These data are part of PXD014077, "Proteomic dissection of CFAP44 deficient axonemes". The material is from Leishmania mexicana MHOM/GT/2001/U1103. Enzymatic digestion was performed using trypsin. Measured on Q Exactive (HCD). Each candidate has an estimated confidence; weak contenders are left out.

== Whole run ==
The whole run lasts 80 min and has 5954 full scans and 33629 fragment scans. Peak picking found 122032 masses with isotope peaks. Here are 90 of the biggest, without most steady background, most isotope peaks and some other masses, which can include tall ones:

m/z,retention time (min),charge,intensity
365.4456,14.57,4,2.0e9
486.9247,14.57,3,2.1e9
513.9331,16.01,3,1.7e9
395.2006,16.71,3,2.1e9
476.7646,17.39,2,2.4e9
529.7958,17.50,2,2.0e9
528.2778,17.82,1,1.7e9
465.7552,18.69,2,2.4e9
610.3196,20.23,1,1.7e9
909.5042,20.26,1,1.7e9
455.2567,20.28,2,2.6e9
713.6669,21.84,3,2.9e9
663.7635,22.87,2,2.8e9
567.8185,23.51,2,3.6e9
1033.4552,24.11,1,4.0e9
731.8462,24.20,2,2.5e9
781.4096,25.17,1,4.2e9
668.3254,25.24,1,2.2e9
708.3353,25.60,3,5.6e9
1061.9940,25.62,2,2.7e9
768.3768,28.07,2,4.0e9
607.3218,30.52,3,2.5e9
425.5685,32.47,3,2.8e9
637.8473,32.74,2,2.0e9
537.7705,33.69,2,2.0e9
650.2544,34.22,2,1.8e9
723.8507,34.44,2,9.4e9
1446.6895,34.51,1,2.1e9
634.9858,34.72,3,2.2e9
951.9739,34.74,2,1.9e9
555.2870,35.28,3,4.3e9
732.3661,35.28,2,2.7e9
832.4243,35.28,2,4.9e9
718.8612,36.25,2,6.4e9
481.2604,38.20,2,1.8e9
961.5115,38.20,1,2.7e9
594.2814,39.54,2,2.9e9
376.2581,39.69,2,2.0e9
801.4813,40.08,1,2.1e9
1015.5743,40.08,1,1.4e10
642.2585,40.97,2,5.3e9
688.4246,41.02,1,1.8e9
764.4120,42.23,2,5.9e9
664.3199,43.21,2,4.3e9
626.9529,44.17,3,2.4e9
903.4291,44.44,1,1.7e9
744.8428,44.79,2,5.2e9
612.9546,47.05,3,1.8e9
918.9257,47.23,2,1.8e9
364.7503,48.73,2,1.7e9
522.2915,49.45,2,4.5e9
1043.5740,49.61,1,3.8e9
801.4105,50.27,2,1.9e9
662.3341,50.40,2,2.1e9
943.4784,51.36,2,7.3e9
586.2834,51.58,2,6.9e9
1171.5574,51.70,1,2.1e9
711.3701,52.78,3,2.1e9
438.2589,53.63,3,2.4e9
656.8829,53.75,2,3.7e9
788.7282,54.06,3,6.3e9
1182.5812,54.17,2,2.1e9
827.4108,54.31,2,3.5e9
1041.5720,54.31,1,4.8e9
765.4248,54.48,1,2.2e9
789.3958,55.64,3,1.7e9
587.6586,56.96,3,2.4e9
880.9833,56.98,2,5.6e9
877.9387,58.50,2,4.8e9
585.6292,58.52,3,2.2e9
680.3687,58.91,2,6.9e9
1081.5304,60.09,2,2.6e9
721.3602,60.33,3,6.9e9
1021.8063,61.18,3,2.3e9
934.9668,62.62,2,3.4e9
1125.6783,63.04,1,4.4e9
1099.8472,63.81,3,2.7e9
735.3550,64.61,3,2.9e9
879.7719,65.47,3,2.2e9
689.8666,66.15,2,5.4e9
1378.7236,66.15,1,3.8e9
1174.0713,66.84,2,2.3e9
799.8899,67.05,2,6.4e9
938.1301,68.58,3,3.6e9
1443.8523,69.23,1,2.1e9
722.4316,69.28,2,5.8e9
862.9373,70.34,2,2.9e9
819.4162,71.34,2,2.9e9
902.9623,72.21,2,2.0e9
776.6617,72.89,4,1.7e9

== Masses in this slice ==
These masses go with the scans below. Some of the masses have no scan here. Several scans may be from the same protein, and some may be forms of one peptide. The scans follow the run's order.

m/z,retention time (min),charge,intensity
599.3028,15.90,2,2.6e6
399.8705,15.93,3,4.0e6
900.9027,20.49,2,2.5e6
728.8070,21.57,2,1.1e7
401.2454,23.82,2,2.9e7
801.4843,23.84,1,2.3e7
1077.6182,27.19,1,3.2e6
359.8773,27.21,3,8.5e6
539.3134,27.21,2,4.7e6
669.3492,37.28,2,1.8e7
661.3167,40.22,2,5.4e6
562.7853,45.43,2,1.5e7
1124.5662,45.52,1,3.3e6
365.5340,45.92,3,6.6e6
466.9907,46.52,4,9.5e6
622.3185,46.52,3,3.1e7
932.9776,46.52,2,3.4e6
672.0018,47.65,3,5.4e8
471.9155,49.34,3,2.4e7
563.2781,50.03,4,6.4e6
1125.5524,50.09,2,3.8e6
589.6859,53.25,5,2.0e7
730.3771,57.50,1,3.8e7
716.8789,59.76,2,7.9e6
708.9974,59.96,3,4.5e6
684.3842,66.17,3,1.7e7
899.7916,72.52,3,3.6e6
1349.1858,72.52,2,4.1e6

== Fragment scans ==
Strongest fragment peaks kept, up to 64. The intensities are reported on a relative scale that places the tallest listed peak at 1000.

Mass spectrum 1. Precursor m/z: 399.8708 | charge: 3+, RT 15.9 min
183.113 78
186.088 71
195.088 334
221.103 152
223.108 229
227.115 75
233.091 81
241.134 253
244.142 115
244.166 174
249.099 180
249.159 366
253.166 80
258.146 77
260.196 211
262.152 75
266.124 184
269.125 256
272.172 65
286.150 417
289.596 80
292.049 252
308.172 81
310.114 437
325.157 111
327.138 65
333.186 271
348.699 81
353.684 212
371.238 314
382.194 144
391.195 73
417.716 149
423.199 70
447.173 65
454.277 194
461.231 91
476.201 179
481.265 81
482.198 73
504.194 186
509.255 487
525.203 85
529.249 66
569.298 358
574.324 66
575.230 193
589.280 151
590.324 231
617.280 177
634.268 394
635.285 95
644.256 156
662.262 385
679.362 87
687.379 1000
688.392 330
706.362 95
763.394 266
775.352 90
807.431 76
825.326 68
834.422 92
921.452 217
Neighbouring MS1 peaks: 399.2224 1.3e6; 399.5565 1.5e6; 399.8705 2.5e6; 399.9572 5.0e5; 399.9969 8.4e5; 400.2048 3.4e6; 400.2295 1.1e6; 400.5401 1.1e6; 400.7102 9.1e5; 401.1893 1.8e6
Proposed peptides:
* LYSAGHDGHIK (confidence 0.99)
What each peak is: 260.196 -> y2 | 454.277 -> y4 | 569.298 -> y5 | 706.362 -> y6 | 353.684 -> y6++ | 763.394 -> y7 | 382.194 -> y7++ | 834.422 -> y8 | 417.716 -> y8++ | 921.452 -> y9 | 461.231 -> y9++ | 249.159 -> a2 | 266.124 -> internal AGH | 308.172 -> internal GHI | 310.114 -> internal GHD | 423.199 -> internal DGHI | 447.173 -> internal HDGH

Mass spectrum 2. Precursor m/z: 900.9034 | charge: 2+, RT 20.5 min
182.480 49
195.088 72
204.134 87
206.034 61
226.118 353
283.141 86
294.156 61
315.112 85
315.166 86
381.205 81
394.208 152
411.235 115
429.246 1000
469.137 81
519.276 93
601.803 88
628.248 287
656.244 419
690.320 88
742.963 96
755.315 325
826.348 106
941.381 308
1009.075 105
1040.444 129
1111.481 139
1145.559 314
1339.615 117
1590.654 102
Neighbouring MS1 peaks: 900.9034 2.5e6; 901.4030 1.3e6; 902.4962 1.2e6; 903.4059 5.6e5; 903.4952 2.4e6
Proposed peptides:
* ATC[Carbamidomethyl]EGHVADVAC[Carbamidomethyl]TPQGK (confidence 0.99)
What each peak is: 204.134 -> y2 | 429.246 -> y4 | 690.320 -> y6 | 1145.559 -> y11 | 656.244 -> b6 | 755.315 -> b7 | 826.348 -> b8 | 941.381 -> b9 | 1040.444 -> b10 | 1111.481 -> b11 | 315.166 -> y3-NH3 | 411.235 -> y4-H2O | 315.112 -> b3-H2O | 628.248 -> a6 | 195.088 -> internal GH | 226.118 -> internal PQ | 283.141 -> internal PQG | 294.156 -> internal GHV

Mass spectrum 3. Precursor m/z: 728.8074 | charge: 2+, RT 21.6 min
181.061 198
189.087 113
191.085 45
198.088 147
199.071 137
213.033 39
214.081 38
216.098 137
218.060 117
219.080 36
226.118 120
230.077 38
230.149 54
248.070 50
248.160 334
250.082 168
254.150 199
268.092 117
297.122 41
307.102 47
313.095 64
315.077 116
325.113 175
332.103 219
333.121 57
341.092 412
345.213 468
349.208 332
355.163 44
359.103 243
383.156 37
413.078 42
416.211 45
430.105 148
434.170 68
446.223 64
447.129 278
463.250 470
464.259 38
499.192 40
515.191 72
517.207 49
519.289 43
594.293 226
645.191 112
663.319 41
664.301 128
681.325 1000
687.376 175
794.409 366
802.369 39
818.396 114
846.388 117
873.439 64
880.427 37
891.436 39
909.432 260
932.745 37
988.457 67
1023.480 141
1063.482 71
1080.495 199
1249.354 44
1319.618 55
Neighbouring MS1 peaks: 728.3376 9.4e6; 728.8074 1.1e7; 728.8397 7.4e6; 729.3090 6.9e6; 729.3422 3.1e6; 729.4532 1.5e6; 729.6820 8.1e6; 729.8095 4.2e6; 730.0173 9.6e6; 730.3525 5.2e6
Proposed peptides:
* ESC[Carbamidomethyl]GNDISMNTTK (confidence 0.99)
What each peak is: 248.160 -> y2 | 349.208 -> y3 | 463.250 -> y4 | 594.293 -> y5 | 681.325 -> y6 | 794.409 -> y7 | 909.432 -> y8 | 1023.480 -> y9 | 1080.495 -> y10 | 230.149 -> y2-H2O | 446.223 -> y4-NH3 | 663.319 -> y6-H2O | 664.301 -> y6-NH3 | 1063.482 -> y10-NH3 | 199.071 -> b2-H2O | 359.103 -> b3-H2O | 645.191 -> b6-H2O | 189.087 -> a2 | 191.085 -> internal SM-CO | 198.088 -> internal NT-H2O | 216.098 -> internal NT | 218.060 -> internal C[Carbamidomethyl]G | 219.080 -> internal SM | 230.077 -> internal ND | 248.070 -> internal SC[Carbamidomethyl] | 332.103 -> internal C[Carbamidomethyl]GN | 333.121 -> internal SMN | 434.170 -> internal SMNT | 447.129 -> internal C[Carbamidomethyl]GND

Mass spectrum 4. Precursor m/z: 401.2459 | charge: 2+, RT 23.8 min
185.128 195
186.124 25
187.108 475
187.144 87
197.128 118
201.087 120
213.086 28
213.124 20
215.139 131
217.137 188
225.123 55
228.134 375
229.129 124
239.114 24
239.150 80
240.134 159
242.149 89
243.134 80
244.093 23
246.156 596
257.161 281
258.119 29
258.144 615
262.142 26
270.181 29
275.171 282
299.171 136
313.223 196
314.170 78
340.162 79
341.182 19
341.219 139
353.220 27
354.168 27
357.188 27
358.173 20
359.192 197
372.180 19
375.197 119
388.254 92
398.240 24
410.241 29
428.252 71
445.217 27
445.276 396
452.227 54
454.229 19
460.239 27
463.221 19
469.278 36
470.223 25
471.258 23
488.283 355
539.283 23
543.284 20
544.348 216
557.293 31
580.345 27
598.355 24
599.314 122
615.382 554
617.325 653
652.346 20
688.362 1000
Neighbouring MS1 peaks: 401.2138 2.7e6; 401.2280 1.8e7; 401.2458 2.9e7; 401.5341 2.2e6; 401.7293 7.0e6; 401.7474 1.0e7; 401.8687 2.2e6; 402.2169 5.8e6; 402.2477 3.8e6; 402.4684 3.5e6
Proposed peptides:
* SVAVGLQK (confidence 0.99)
What each peak is: 275.171 -> y2 | 388.254 -> y3 | 445.276 -> y4 | 544.348 -> y5 | 615.382 -> y6 | 187.108 -> b2 | 258.144 -> b3 | 257.161 -> y2-H2O | 428.252 -> y4-NH3 | 598.355 -> y6-NH3 | 240.134 -> b3-H2O | 228.134 -> internal AVG | 270.181 -> internal VAV | 299.171 -> internal GLQ | 341.219 -> internal AVGL | 398.240 -> internal VGLQ

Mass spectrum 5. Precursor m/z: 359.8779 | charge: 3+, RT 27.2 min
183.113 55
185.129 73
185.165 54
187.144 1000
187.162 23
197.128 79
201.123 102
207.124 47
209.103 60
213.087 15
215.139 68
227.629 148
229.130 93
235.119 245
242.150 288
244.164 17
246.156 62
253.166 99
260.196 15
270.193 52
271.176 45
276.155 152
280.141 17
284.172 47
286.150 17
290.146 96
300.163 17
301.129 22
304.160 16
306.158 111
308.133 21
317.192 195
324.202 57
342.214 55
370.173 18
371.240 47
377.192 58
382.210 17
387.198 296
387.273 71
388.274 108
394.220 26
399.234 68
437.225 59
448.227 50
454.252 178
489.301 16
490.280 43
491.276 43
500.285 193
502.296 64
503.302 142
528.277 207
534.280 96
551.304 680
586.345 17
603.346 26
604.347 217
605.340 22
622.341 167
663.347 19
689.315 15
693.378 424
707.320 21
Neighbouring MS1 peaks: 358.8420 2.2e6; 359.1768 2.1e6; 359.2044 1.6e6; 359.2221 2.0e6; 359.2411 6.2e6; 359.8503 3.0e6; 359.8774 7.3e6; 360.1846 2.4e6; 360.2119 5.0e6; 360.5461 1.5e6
Proposed peptides:
* TLGIAAPHAAR (confidence 0.99)
What each peak is: 246.156 -> y2 | 317.192 -> y3 | 454.252 -> y4 | 227.629 -> y4++ | 551.304 -> y5 | 276.155 -> y5++ | 622.341 -> y6 | 693.378 -> y7 | 215.139 -> b2 | 229.130 -> y2-NH3 | 300.163 -> y3-NH3 | 437.225 -> y4-NH3 | 534.280 -> y5-NH3 | 197.128 -> b2-H2O | 187.144 -> a2 | 244.164 -> a3 | 185.129 -> internal IA | 207.124 -> internal PH-CO | 209.103 -> internal HA | 235.119 -> internal PH | 242.150 -> internal GIA | 280.141 -> internal HAA | 377.192 -> internal AAPH

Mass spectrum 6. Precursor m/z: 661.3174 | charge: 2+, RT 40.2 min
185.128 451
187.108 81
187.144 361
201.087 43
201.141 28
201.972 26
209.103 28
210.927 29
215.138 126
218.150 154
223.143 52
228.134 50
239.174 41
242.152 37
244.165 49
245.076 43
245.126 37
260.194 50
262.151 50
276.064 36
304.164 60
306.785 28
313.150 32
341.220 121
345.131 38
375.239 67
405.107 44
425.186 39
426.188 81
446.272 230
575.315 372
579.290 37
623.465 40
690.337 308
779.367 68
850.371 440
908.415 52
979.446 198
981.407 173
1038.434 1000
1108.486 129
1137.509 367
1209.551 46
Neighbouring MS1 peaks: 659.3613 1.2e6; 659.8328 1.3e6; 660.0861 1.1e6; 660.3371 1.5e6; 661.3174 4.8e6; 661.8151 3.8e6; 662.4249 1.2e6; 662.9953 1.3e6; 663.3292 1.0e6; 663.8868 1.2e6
Proposed peptides:
* IAVGMC[Carbamidomethyl]DEALRS (confidence 0.99)
What each peak is: 262.151 -> y2 | 375.239 -> y3 | 446.272 -> y4 | 575.315 -> y5 | 690.337 -> y6 | 850.371 -> y7 | 981.407 -> y8 | 1038.434 -> y9 | 1137.509 -> y10 | 185.128 -> b2 | 341.220 -> b4 | 245.126 -> y2-NH3 | 201.087 -> internal EA | 228.134 -> internal AVG | 245.076 -> internal DE | 276.064 -> internal C[Carbamidomethyl]D | 405.107 -> internal C[Carbamidomethyl]DE

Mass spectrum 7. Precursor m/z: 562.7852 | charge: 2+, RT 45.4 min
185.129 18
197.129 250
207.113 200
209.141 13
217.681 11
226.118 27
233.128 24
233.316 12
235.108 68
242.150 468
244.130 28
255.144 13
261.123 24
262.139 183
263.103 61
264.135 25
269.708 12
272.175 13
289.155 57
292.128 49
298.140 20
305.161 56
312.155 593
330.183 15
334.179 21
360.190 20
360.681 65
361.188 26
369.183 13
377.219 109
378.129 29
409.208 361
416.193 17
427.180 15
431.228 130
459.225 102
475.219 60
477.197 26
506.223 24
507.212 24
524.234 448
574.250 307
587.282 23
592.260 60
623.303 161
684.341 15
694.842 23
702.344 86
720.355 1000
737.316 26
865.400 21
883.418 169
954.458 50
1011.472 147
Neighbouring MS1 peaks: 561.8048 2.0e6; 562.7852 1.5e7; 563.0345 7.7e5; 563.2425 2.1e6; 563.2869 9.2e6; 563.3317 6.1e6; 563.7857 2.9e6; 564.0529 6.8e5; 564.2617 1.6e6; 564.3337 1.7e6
Proposed peptides:
* IGAYPVDFDK (confidence 0.99)
What each peak is: 262.139 -> y2 | 409.208 -> y3 | 524.234 -> y4 | 623.303 -> y5 | 312.155 -> y5++ | 720.355 -> y6 | 360.681 -> y6++ | 883.418 -> y7 | 954.458 -> y8 | 1011.472 -> y9 | 242.150 -> b3 | 244.130 -> y2-H2O | 506.223 -> y4-H2O | 507.212 -> y4-NH3 | 702.344 -> y6-H2O | 865.400 -> y7-H2O | 197.129 -> internal PV | 207.113 -> internal AY-CO | 233.128 -> internal YP-CO | 235.108 -> internal AY | 261.123 -> internal YP | 263.103 -> internal DF | 292.128 -> internal GAY | 360.190 -> internal YPV | 378.129 -> internal DFD | 431.228 -> internal AYPV | 459.225 -> internal PVDF | 475.219 -> internal YPVD | 477.197 -> internal VDFD | 574.250 -> internal PVDFD

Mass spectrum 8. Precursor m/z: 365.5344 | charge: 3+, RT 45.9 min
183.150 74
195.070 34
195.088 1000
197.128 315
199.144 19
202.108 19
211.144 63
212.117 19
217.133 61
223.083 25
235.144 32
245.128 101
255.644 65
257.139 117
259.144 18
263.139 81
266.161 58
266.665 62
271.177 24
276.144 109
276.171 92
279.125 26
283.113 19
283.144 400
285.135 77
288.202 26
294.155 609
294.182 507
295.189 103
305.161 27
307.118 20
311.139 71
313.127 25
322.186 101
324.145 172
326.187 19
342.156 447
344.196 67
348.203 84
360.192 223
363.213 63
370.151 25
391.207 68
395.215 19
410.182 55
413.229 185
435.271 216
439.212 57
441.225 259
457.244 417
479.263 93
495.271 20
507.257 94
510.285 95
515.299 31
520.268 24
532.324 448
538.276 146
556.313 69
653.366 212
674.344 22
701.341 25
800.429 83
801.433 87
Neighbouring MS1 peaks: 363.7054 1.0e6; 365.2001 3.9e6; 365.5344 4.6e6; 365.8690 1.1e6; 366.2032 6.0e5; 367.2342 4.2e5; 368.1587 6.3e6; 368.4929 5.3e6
Proposed peptides:
* VGHFPVYFK via the M+1 peak (confidence 0.99)
What each peak is: 294.182 -> y2 | 457.244 -> y3 | 556.313 -> y4 | 653.366 -> y5 | 800.429 -> y6 | 294.155 -> b3 | 441.225 -> b4 | 538.276 -> b5 | 276.171 -> y2-H2O | 276.144 -> b3-H2O | 520.268 -> b5-H2O | 266.161 -> a3 | 413.229 -> a4 | 510.285 -> a5 | 342.156 -> internal GHF | 344.196 -> internal FPV | 360.192 -> internal PVY | 439.212 -> internal GHFP | 507.257 -> internal FPVY | 801.433 -> y6 iso1

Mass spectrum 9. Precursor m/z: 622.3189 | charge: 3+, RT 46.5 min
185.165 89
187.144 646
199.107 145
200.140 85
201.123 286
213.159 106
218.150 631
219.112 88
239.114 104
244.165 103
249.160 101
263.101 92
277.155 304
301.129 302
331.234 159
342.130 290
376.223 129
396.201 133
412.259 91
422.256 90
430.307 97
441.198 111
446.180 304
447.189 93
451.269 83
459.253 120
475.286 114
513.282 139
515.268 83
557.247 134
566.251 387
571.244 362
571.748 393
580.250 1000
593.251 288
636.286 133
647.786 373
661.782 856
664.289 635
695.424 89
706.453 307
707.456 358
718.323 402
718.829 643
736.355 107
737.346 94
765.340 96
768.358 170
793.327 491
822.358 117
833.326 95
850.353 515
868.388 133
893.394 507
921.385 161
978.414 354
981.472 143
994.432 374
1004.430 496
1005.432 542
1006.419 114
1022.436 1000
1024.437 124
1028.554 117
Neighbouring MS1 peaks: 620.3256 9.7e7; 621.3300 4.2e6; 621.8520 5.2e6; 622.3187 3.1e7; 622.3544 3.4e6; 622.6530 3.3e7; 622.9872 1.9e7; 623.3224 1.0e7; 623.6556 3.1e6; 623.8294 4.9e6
Proposed peptides:
* RC[Carbamidomethyl]EFAEGATHYLVLAK (confidence 0.99)
What each peak is: 218.150 -> y2 | 331.234 -> y3 | 430.307 -> y4 | 706.453 -> y6 | 422.256 -> y7++ | 446.180 -> b3 | 593.251 -> b4 | 664.289 -> b5 | 793.327 -> b6 | 850.353 -> b7 | 921.385 -> b8 | 1022.436 -> b9 | 580.250 -> b10++ | 661.782 -> b11++ | 718.323 -> b12++ | 200.140 -> y2-H2O | 201.123 -> y2-NH3 | 833.326 -> b7-NH3 | 1004.430 -> b9-H2O | 571.244 -> b10-H2O++ | 822.358 -> a7 | 893.394 -> a8 | 185.165 -> internal LV-CO | 213.159 -> internal LV | 219.112 -> internal FA | 239.114 -> internal TH | 249.160 -> internal YL-CO | 277.155 -> internal YL | 301.129 -> internal HY | 376.223 -> internal YLV | 513.282 -> internal HYLV | 571.748 -> b10-H2O++ iso1 | 718.829 -> b12++ iso1 | 1005.432 -> b9-H2O iso1

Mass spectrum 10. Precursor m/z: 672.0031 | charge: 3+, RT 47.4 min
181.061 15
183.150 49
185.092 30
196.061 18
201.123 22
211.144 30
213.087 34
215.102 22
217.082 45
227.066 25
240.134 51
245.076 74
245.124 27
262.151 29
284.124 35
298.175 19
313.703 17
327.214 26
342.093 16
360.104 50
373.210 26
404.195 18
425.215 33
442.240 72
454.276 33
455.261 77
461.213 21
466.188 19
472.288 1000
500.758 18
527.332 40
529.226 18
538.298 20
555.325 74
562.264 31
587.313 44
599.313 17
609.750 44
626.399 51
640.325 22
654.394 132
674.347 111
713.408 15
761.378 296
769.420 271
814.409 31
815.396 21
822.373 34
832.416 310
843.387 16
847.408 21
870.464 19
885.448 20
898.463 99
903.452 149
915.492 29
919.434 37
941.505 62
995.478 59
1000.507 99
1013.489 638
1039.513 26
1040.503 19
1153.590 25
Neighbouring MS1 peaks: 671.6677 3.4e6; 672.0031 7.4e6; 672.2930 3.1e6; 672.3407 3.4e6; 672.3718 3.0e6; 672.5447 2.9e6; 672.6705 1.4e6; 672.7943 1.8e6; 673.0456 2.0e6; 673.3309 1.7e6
Proposed peptides: no reliable match
Some peaks fit a peptide that may have been co-isolated: GIRDIVDEDPAASSDPLSR [z=3] - 262.151 -> y2 | 327.214 -> b3 | 442.240 -> b4 | 472.288 -> y4 | 555.325 -> b5 | 587.313 -> y5 | 654.394 -> b6 | 674.347 -> y6 | 761.378 -> y7 | 769.420 -> b7 | 832.416 -> y8 | 898.463 -> b8 | 903.452 -> y9 | 1000.507 -> y10 | 1013.489 -> b9

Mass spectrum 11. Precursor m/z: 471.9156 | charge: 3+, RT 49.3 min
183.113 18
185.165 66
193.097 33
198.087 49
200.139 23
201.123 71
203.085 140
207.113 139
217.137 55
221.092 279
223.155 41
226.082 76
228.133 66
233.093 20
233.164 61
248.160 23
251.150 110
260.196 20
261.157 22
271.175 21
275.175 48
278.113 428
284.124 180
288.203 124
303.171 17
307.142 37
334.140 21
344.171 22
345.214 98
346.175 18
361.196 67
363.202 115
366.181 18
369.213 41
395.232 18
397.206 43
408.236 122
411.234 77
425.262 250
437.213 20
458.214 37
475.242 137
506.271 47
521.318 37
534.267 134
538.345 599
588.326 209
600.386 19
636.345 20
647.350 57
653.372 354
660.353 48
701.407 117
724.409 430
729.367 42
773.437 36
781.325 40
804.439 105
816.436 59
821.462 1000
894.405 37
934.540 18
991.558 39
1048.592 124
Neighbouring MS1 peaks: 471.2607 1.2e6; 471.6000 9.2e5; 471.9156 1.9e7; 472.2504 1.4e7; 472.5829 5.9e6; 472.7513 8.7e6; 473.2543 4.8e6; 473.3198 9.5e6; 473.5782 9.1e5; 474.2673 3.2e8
Proposed peptides:
* MAYGGLPADIHIR (confidence 0.99)
What each peak is: 288.203 -> y2 | 425.262 -> y3 | 538.345 -> y4 | 653.372 -> y5 | 724.409 -> y6 | 821.462 -> y7 | 411.234 -> y7++ | 934.540 -> y8 | 991.558 -> y9 | 1048.592 -> y10 | 203.085 -> b2 | 271.175 -> y2-NH3 | 408.236 -> y3-NH3 | 521.318 -> y4-NH3 | 636.345 -> y5-NH3 | 804.439 -> y7-NH3 | 193.097 -> internal YG-CO | 221.092 -> internal YG | 223.155 -> internal IH-CO | 228.133 -> internal GGL | 251.150 -> internal IH | 278.113 -> internal YGG | 284.124 -> internal PAD | 397.206 -> internal LPAD | 437.213 -> internal ADIH | 534.267 -> internal PADIH | 647.350 -> internal PADIHI

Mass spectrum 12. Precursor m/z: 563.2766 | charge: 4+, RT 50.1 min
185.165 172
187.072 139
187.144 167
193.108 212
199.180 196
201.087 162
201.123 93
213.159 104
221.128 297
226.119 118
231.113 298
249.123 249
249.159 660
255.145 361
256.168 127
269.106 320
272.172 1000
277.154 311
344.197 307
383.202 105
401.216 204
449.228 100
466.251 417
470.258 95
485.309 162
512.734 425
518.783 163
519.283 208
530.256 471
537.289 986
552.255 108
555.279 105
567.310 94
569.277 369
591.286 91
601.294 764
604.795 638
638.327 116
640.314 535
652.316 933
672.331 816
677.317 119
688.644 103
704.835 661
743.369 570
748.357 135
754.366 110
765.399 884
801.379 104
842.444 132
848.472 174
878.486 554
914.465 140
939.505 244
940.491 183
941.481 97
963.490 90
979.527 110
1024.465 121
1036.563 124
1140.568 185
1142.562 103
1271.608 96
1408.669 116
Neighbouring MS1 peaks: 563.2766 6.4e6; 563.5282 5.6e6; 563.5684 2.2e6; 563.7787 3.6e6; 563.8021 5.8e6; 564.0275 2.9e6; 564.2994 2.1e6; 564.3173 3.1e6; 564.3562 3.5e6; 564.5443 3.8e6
Proposed peptides:
* HMQQVRDEIAAEVAAAEEPR (confidence 0.99)
What each peak is: 272.172 -> y2 | 401.216 -> y3 | 530.256 -> y4 | 601.294 -> y5 | 672.331 -> y6 | 743.369 -> y7 | 842.444 -> y8 | 269.106 -> b2 | 1024.465 -> b8 | 512.734 -> b8++ | 569.277 -> b9++ | 604.795 -> b10++ | 640.314 -> b11++ | 1408.669 -> b12 | 704.835 -> b12++ | 754.366 -> b13++ | 255.145 -> y2-NH3 | 383.202 -> y3-H2O | 201.087 -> internal AE | 256.168 -> internal IAA

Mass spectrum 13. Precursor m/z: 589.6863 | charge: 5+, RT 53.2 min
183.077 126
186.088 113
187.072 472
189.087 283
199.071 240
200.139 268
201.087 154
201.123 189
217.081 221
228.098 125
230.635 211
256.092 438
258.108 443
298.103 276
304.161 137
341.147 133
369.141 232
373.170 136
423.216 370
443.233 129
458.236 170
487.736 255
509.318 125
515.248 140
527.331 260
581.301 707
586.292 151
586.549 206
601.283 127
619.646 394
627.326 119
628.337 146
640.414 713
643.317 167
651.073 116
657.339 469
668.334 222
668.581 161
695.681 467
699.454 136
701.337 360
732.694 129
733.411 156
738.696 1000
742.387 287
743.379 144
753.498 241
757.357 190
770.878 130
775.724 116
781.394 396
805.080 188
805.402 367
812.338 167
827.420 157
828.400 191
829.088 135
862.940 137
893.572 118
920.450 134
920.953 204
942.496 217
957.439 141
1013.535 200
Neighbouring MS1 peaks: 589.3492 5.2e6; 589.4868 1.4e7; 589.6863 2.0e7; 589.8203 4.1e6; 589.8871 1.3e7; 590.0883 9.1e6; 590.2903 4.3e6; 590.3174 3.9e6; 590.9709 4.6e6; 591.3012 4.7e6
Proposed peptides: no peptide assigned

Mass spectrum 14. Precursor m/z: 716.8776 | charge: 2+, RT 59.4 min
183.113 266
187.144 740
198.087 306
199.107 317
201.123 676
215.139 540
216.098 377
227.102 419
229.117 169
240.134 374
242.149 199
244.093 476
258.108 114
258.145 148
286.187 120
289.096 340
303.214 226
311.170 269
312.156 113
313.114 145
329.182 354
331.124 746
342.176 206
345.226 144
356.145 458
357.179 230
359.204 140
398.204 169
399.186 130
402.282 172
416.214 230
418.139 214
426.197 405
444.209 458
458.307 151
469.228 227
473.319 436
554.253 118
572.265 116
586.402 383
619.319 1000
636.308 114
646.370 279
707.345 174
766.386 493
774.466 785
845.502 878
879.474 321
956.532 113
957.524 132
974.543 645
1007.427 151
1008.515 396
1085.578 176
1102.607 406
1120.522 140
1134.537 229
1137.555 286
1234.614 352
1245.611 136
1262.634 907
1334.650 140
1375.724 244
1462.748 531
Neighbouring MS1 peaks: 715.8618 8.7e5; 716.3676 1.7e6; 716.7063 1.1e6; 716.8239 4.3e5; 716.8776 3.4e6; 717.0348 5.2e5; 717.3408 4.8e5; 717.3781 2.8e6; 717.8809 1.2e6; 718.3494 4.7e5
Proposed peptides:
* VVPEELFPYPSR (confidence 0.99)
What each peak is: 359.204 -> y3 | 619.319 -> y5 | 766.386 -> y6 | 879.474 -> y7 | 1008.515 -> y8 | 1137.555 -> y9 | 1234.614 -> y10 | 342.176 -> y3-NH3 | 1120.522 -> y9-NH3

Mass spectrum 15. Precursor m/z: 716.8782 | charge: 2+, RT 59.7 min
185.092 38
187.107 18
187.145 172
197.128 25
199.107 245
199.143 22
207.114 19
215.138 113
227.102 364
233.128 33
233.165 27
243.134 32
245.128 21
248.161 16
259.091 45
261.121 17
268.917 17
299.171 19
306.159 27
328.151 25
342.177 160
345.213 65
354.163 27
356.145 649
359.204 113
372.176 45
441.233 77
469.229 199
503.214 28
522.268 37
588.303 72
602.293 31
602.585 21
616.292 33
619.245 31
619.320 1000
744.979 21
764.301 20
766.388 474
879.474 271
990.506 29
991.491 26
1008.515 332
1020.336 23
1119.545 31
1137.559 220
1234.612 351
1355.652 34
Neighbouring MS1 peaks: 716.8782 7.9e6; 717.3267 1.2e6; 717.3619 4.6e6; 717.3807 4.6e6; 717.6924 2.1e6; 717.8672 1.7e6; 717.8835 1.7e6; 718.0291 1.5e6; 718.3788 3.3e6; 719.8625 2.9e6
The same precursor as scan 14 and at about the same time. The peaks in common include that scan's y3, y5, y6, y7, y8, y9 and y10.
Proposed peptides:
* VVPEELFPYPSR (confidence 0.99)
What each peak is: 359.204 -> y3 | 522.268 -> y4 | 619.320 -> y5 | 766.388 -> y6 | 879.474 -> y7 | 1008.515 -> y8 | 1137.559 -> y9 | 1234.612 -> y10 | 199.143 -> b2 | 342.177 -> y3-NH3 | 602.293 -> y5-NH3 | 990.506 -> y8-H2O | 991.491 -> y8-NH3 | 1119.545 -> y9-H2O | 185.092 -> internal PS | 197.128 -> internal VP | 199.107 -> internal PE-CO | 215.138 -> internal EL-CO | 227.102 -> internal PE | 233.128 -> internal PY-CO | 243.134 -> internal EL | 245.128 -> internal FP | 259.091 -> internal EE | 261.121 -> internal PY | 354.163 -> internal EEL-H2O | 356.145 -> internal PEE | 372.176 -> internal EEL | 469.229 -> internal PEEL

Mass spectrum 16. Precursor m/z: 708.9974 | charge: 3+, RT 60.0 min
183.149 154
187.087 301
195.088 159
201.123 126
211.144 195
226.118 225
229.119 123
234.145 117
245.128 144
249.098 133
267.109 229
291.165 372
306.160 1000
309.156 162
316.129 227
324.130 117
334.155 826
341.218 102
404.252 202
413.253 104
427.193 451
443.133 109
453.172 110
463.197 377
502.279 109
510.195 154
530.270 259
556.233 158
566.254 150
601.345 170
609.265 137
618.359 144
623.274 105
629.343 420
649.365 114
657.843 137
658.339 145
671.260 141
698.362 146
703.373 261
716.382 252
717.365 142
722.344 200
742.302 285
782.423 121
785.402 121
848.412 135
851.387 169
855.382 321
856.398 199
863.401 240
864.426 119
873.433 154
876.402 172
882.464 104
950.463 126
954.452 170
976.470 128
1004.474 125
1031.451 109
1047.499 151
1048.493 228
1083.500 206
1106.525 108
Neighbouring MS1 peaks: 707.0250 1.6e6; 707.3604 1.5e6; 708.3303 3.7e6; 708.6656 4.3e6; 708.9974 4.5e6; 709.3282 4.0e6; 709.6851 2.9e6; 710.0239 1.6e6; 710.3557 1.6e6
Proposed peptides: none found

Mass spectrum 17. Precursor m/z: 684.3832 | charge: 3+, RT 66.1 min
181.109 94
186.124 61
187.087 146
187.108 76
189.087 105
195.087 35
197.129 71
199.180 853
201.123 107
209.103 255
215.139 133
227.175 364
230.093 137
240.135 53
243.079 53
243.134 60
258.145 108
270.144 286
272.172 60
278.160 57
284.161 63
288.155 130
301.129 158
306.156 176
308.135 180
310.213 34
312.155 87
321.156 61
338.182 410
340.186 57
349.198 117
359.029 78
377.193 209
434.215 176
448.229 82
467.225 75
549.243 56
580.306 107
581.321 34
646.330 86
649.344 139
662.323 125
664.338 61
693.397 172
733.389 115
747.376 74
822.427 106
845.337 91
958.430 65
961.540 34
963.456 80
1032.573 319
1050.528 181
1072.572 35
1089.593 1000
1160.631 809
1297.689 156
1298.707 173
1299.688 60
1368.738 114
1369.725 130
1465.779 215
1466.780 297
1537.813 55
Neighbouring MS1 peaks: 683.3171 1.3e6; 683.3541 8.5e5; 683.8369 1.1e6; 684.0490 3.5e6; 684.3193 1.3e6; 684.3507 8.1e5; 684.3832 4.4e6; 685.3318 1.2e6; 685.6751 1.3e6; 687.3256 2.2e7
Proposed peptides:
* LLTSVAPAHAGPLELLEYR via the M+1 peak (confidence 0.99)
What each peak is: 338.182 -> y2 | 467.225 -> y3 | 580.306 -> y4 | 693.397 -> y5 | 822.427 -> y6 | 1032.573 -> y8 | 1089.593 -> y9 | 1160.631 -> y10 | 1297.689 -> y11 | 649.344 -> y11++ | 1368.738 -> y12 | 1465.779 -> y13 | 733.389 -> y13++ | 227.175 -> b2 | 961.540 -> b10 | 321.156 -> y2-NH3 | 1072.572 -> y9-NH3 | 310.213 -> b3-H2O | 199.180 -> a2 | 181.109 -> internal AH-CO | 187.108 -> internal SV | 189.087 -> internal TS | 197.129 -> internal LT-H2O | 209.103 -> internal AH | 215.139 -> internal LT | 240.135 -> internal APA | 243.134 -> internal LE | 258.145 -> internal SVA | 270.144 -> internal TSV-H2O | 288.155 -> internal TSV | 306.156 -> internal PAH | 340.186 -> internal PLE | 377.193 -> internal APAH | 434.215 -> internal PAHAG | 1466.780 -> y13 iso1

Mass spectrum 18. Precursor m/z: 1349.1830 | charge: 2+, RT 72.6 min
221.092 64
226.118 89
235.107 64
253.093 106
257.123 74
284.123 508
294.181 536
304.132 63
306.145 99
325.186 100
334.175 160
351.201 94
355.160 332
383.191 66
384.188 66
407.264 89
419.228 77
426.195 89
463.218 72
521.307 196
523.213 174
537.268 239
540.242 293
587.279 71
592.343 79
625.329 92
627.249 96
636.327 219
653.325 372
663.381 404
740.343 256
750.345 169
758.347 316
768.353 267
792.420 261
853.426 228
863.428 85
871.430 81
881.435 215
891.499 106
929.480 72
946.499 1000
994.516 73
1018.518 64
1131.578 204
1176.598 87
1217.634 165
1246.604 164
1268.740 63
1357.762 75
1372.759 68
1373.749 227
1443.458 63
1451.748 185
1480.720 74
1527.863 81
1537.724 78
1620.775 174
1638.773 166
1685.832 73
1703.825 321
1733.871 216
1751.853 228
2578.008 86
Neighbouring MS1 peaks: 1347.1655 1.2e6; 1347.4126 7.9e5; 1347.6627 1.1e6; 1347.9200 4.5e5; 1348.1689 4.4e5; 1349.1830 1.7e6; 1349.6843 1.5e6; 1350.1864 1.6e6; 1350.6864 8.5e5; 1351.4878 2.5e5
Proposed peptides:
* GVSVSGGTVSFEDTPVADVVGVVGEGFK via the M+2 peak (confidence 0.90)
What each peak is: 294.181 -> y2 | 351.201 -> y3 | 537.268 -> y5 | 636.327 -> y6 | 792.420 -> y8 | 891.499 -> y9 | 1372.759 -> y14 | 334.175 -> y3-NH3 | 463.218 -> y4-NH3 | 1217.634 -> y25-H2O++ | 226.118 -> b3-H2O | 325.186 -> b4-H2O

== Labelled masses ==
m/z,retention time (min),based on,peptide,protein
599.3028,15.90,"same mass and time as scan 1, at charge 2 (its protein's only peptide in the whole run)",LYSAGHDGHIK,NLE domain-containing protein (E9B1G8) (rests on one peptide)
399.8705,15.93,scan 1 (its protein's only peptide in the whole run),LYSAGHDGHIK,NLE domain-containing protein (E9B1G8) (rests on one peptide)
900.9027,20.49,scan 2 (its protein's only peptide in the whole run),ATC[Carbamidomethyl]EGHVADVAC[Carbamidomethyl]TPQGK,PUM-HD domain-containing protein (E8NHJ3) (rests on one peptide)
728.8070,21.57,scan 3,ESC[Carbamidomethyl]GNDISMNTTK,"Acyl-CoA dehydrogenase, mitochondrial,putative (E9AL57)"
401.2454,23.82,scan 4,SVAVGLQK,"Acyltransferase-like protein, copy 2 (E9AK86)"
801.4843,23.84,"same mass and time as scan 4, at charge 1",SVAVGLQK,"Acyltransferase-like protein, copy 2 (E9AK86)"
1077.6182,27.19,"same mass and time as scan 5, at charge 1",TLGIAAPHAAR,"Acyltransferase-like protein, copy 2 (E9AK86)"
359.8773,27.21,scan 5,TLGIAAPHAAR,"Acyltransferase-like protein, copy 2 (E9AK86)"
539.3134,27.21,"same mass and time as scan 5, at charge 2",TLGIAAPHAAR,"Acyltransferase-like protein, copy 2 (E9AK86)"
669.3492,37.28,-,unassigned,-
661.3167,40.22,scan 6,IAVGMC[Carbamidomethyl]DEALRS,"Acyl-CoA dehydrogenase, mitochondrial,putative (E9AL57)"
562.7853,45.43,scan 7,IGAYPVDFDK,"Acyltransferase-like protein, copy 2 (E9AK86)"
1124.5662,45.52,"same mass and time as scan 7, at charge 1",IGAYPVDFDK,"Acyltransferase-like protein, copy 2 (E9AK86)"
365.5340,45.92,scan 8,VGHFPVYFK via the M+1 peak,"Acyltransferase-like protein, copy 2 (E9AK86)"
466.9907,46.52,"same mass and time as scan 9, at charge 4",RC[Carbamidomethyl]EFAEGATHYLVLAK,"Acyl-CoA dehydrogenase, mitochondrial,putative (E9AL57)"
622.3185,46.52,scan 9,RC[Carbamidomethyl]EFAEGATHYLVLAK,"Acyl-CoA dehydrogenase, mitochondrial,putative (E9AL57)"
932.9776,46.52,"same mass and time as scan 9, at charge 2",RC[Carbamidomethyl]EFAEGATHYLVLAK,"Acyl-CoA dehydrogenase, mitochondrial,putative (E9AL57)"
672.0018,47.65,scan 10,unassigned,-
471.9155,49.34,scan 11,MAYGGLPADIHIR,"Acyltransferase-like protein, copy 2 (E9AK86)"
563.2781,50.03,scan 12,HMQQVRDEIAAEVAAAEEPR,"Acyltransferase-like protein, copy 2 (E9AK86)"
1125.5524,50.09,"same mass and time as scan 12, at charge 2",HMQQVRDEIAAEVAAAEEPR,"Acyltransferase-like protein, copy 2 (E9AK86)"
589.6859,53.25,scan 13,unassigned,-
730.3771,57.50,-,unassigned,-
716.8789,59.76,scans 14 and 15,VVPEELFPYPSR,"Acyl-CoA dehydrogenase, mitochondrial,putative (E9AL57)"
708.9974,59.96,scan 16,unassigned,-
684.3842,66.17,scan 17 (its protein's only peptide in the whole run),LLTSVAPAHAGPLELLEYR via the M+1 peak,Uncharacterized protein (E9ASK1) (rests on one peptide)
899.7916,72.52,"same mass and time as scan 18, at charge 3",GVSVSGGTVSFEDTPVADVVGVVGEGFK via the M+2 peak,"Acyl-CoA dehydrogenase, mitochondrial,putative (E9AL57)"
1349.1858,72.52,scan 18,GVSVSGGTVSFEDTPVADVVGVVGEGFK via the M+2 peak,"Acyl-CoA dehydrogenase, mitochondrial,putative (E9AL57)"

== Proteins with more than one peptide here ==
- Scans 3, 6, 9, 14, 15 and 18: 5 peptides of Acyl-CoA dehydrogenase, mitochondrial,putative (LMXM_07_0460, E9AL57). These scans cover residues 27-38, 141-153, 169-184, 212-239 and 508-519 of its 519 residues.
- Scans 4, 5, 7, 8, 11 and 12: 6 peptides of Acyltransferase-like protein, copy 2 (LMXM_04_1050, E9AK86). These scans cover residues 131-139, 219-241, 246-273 and 288-298 of its 307 residues.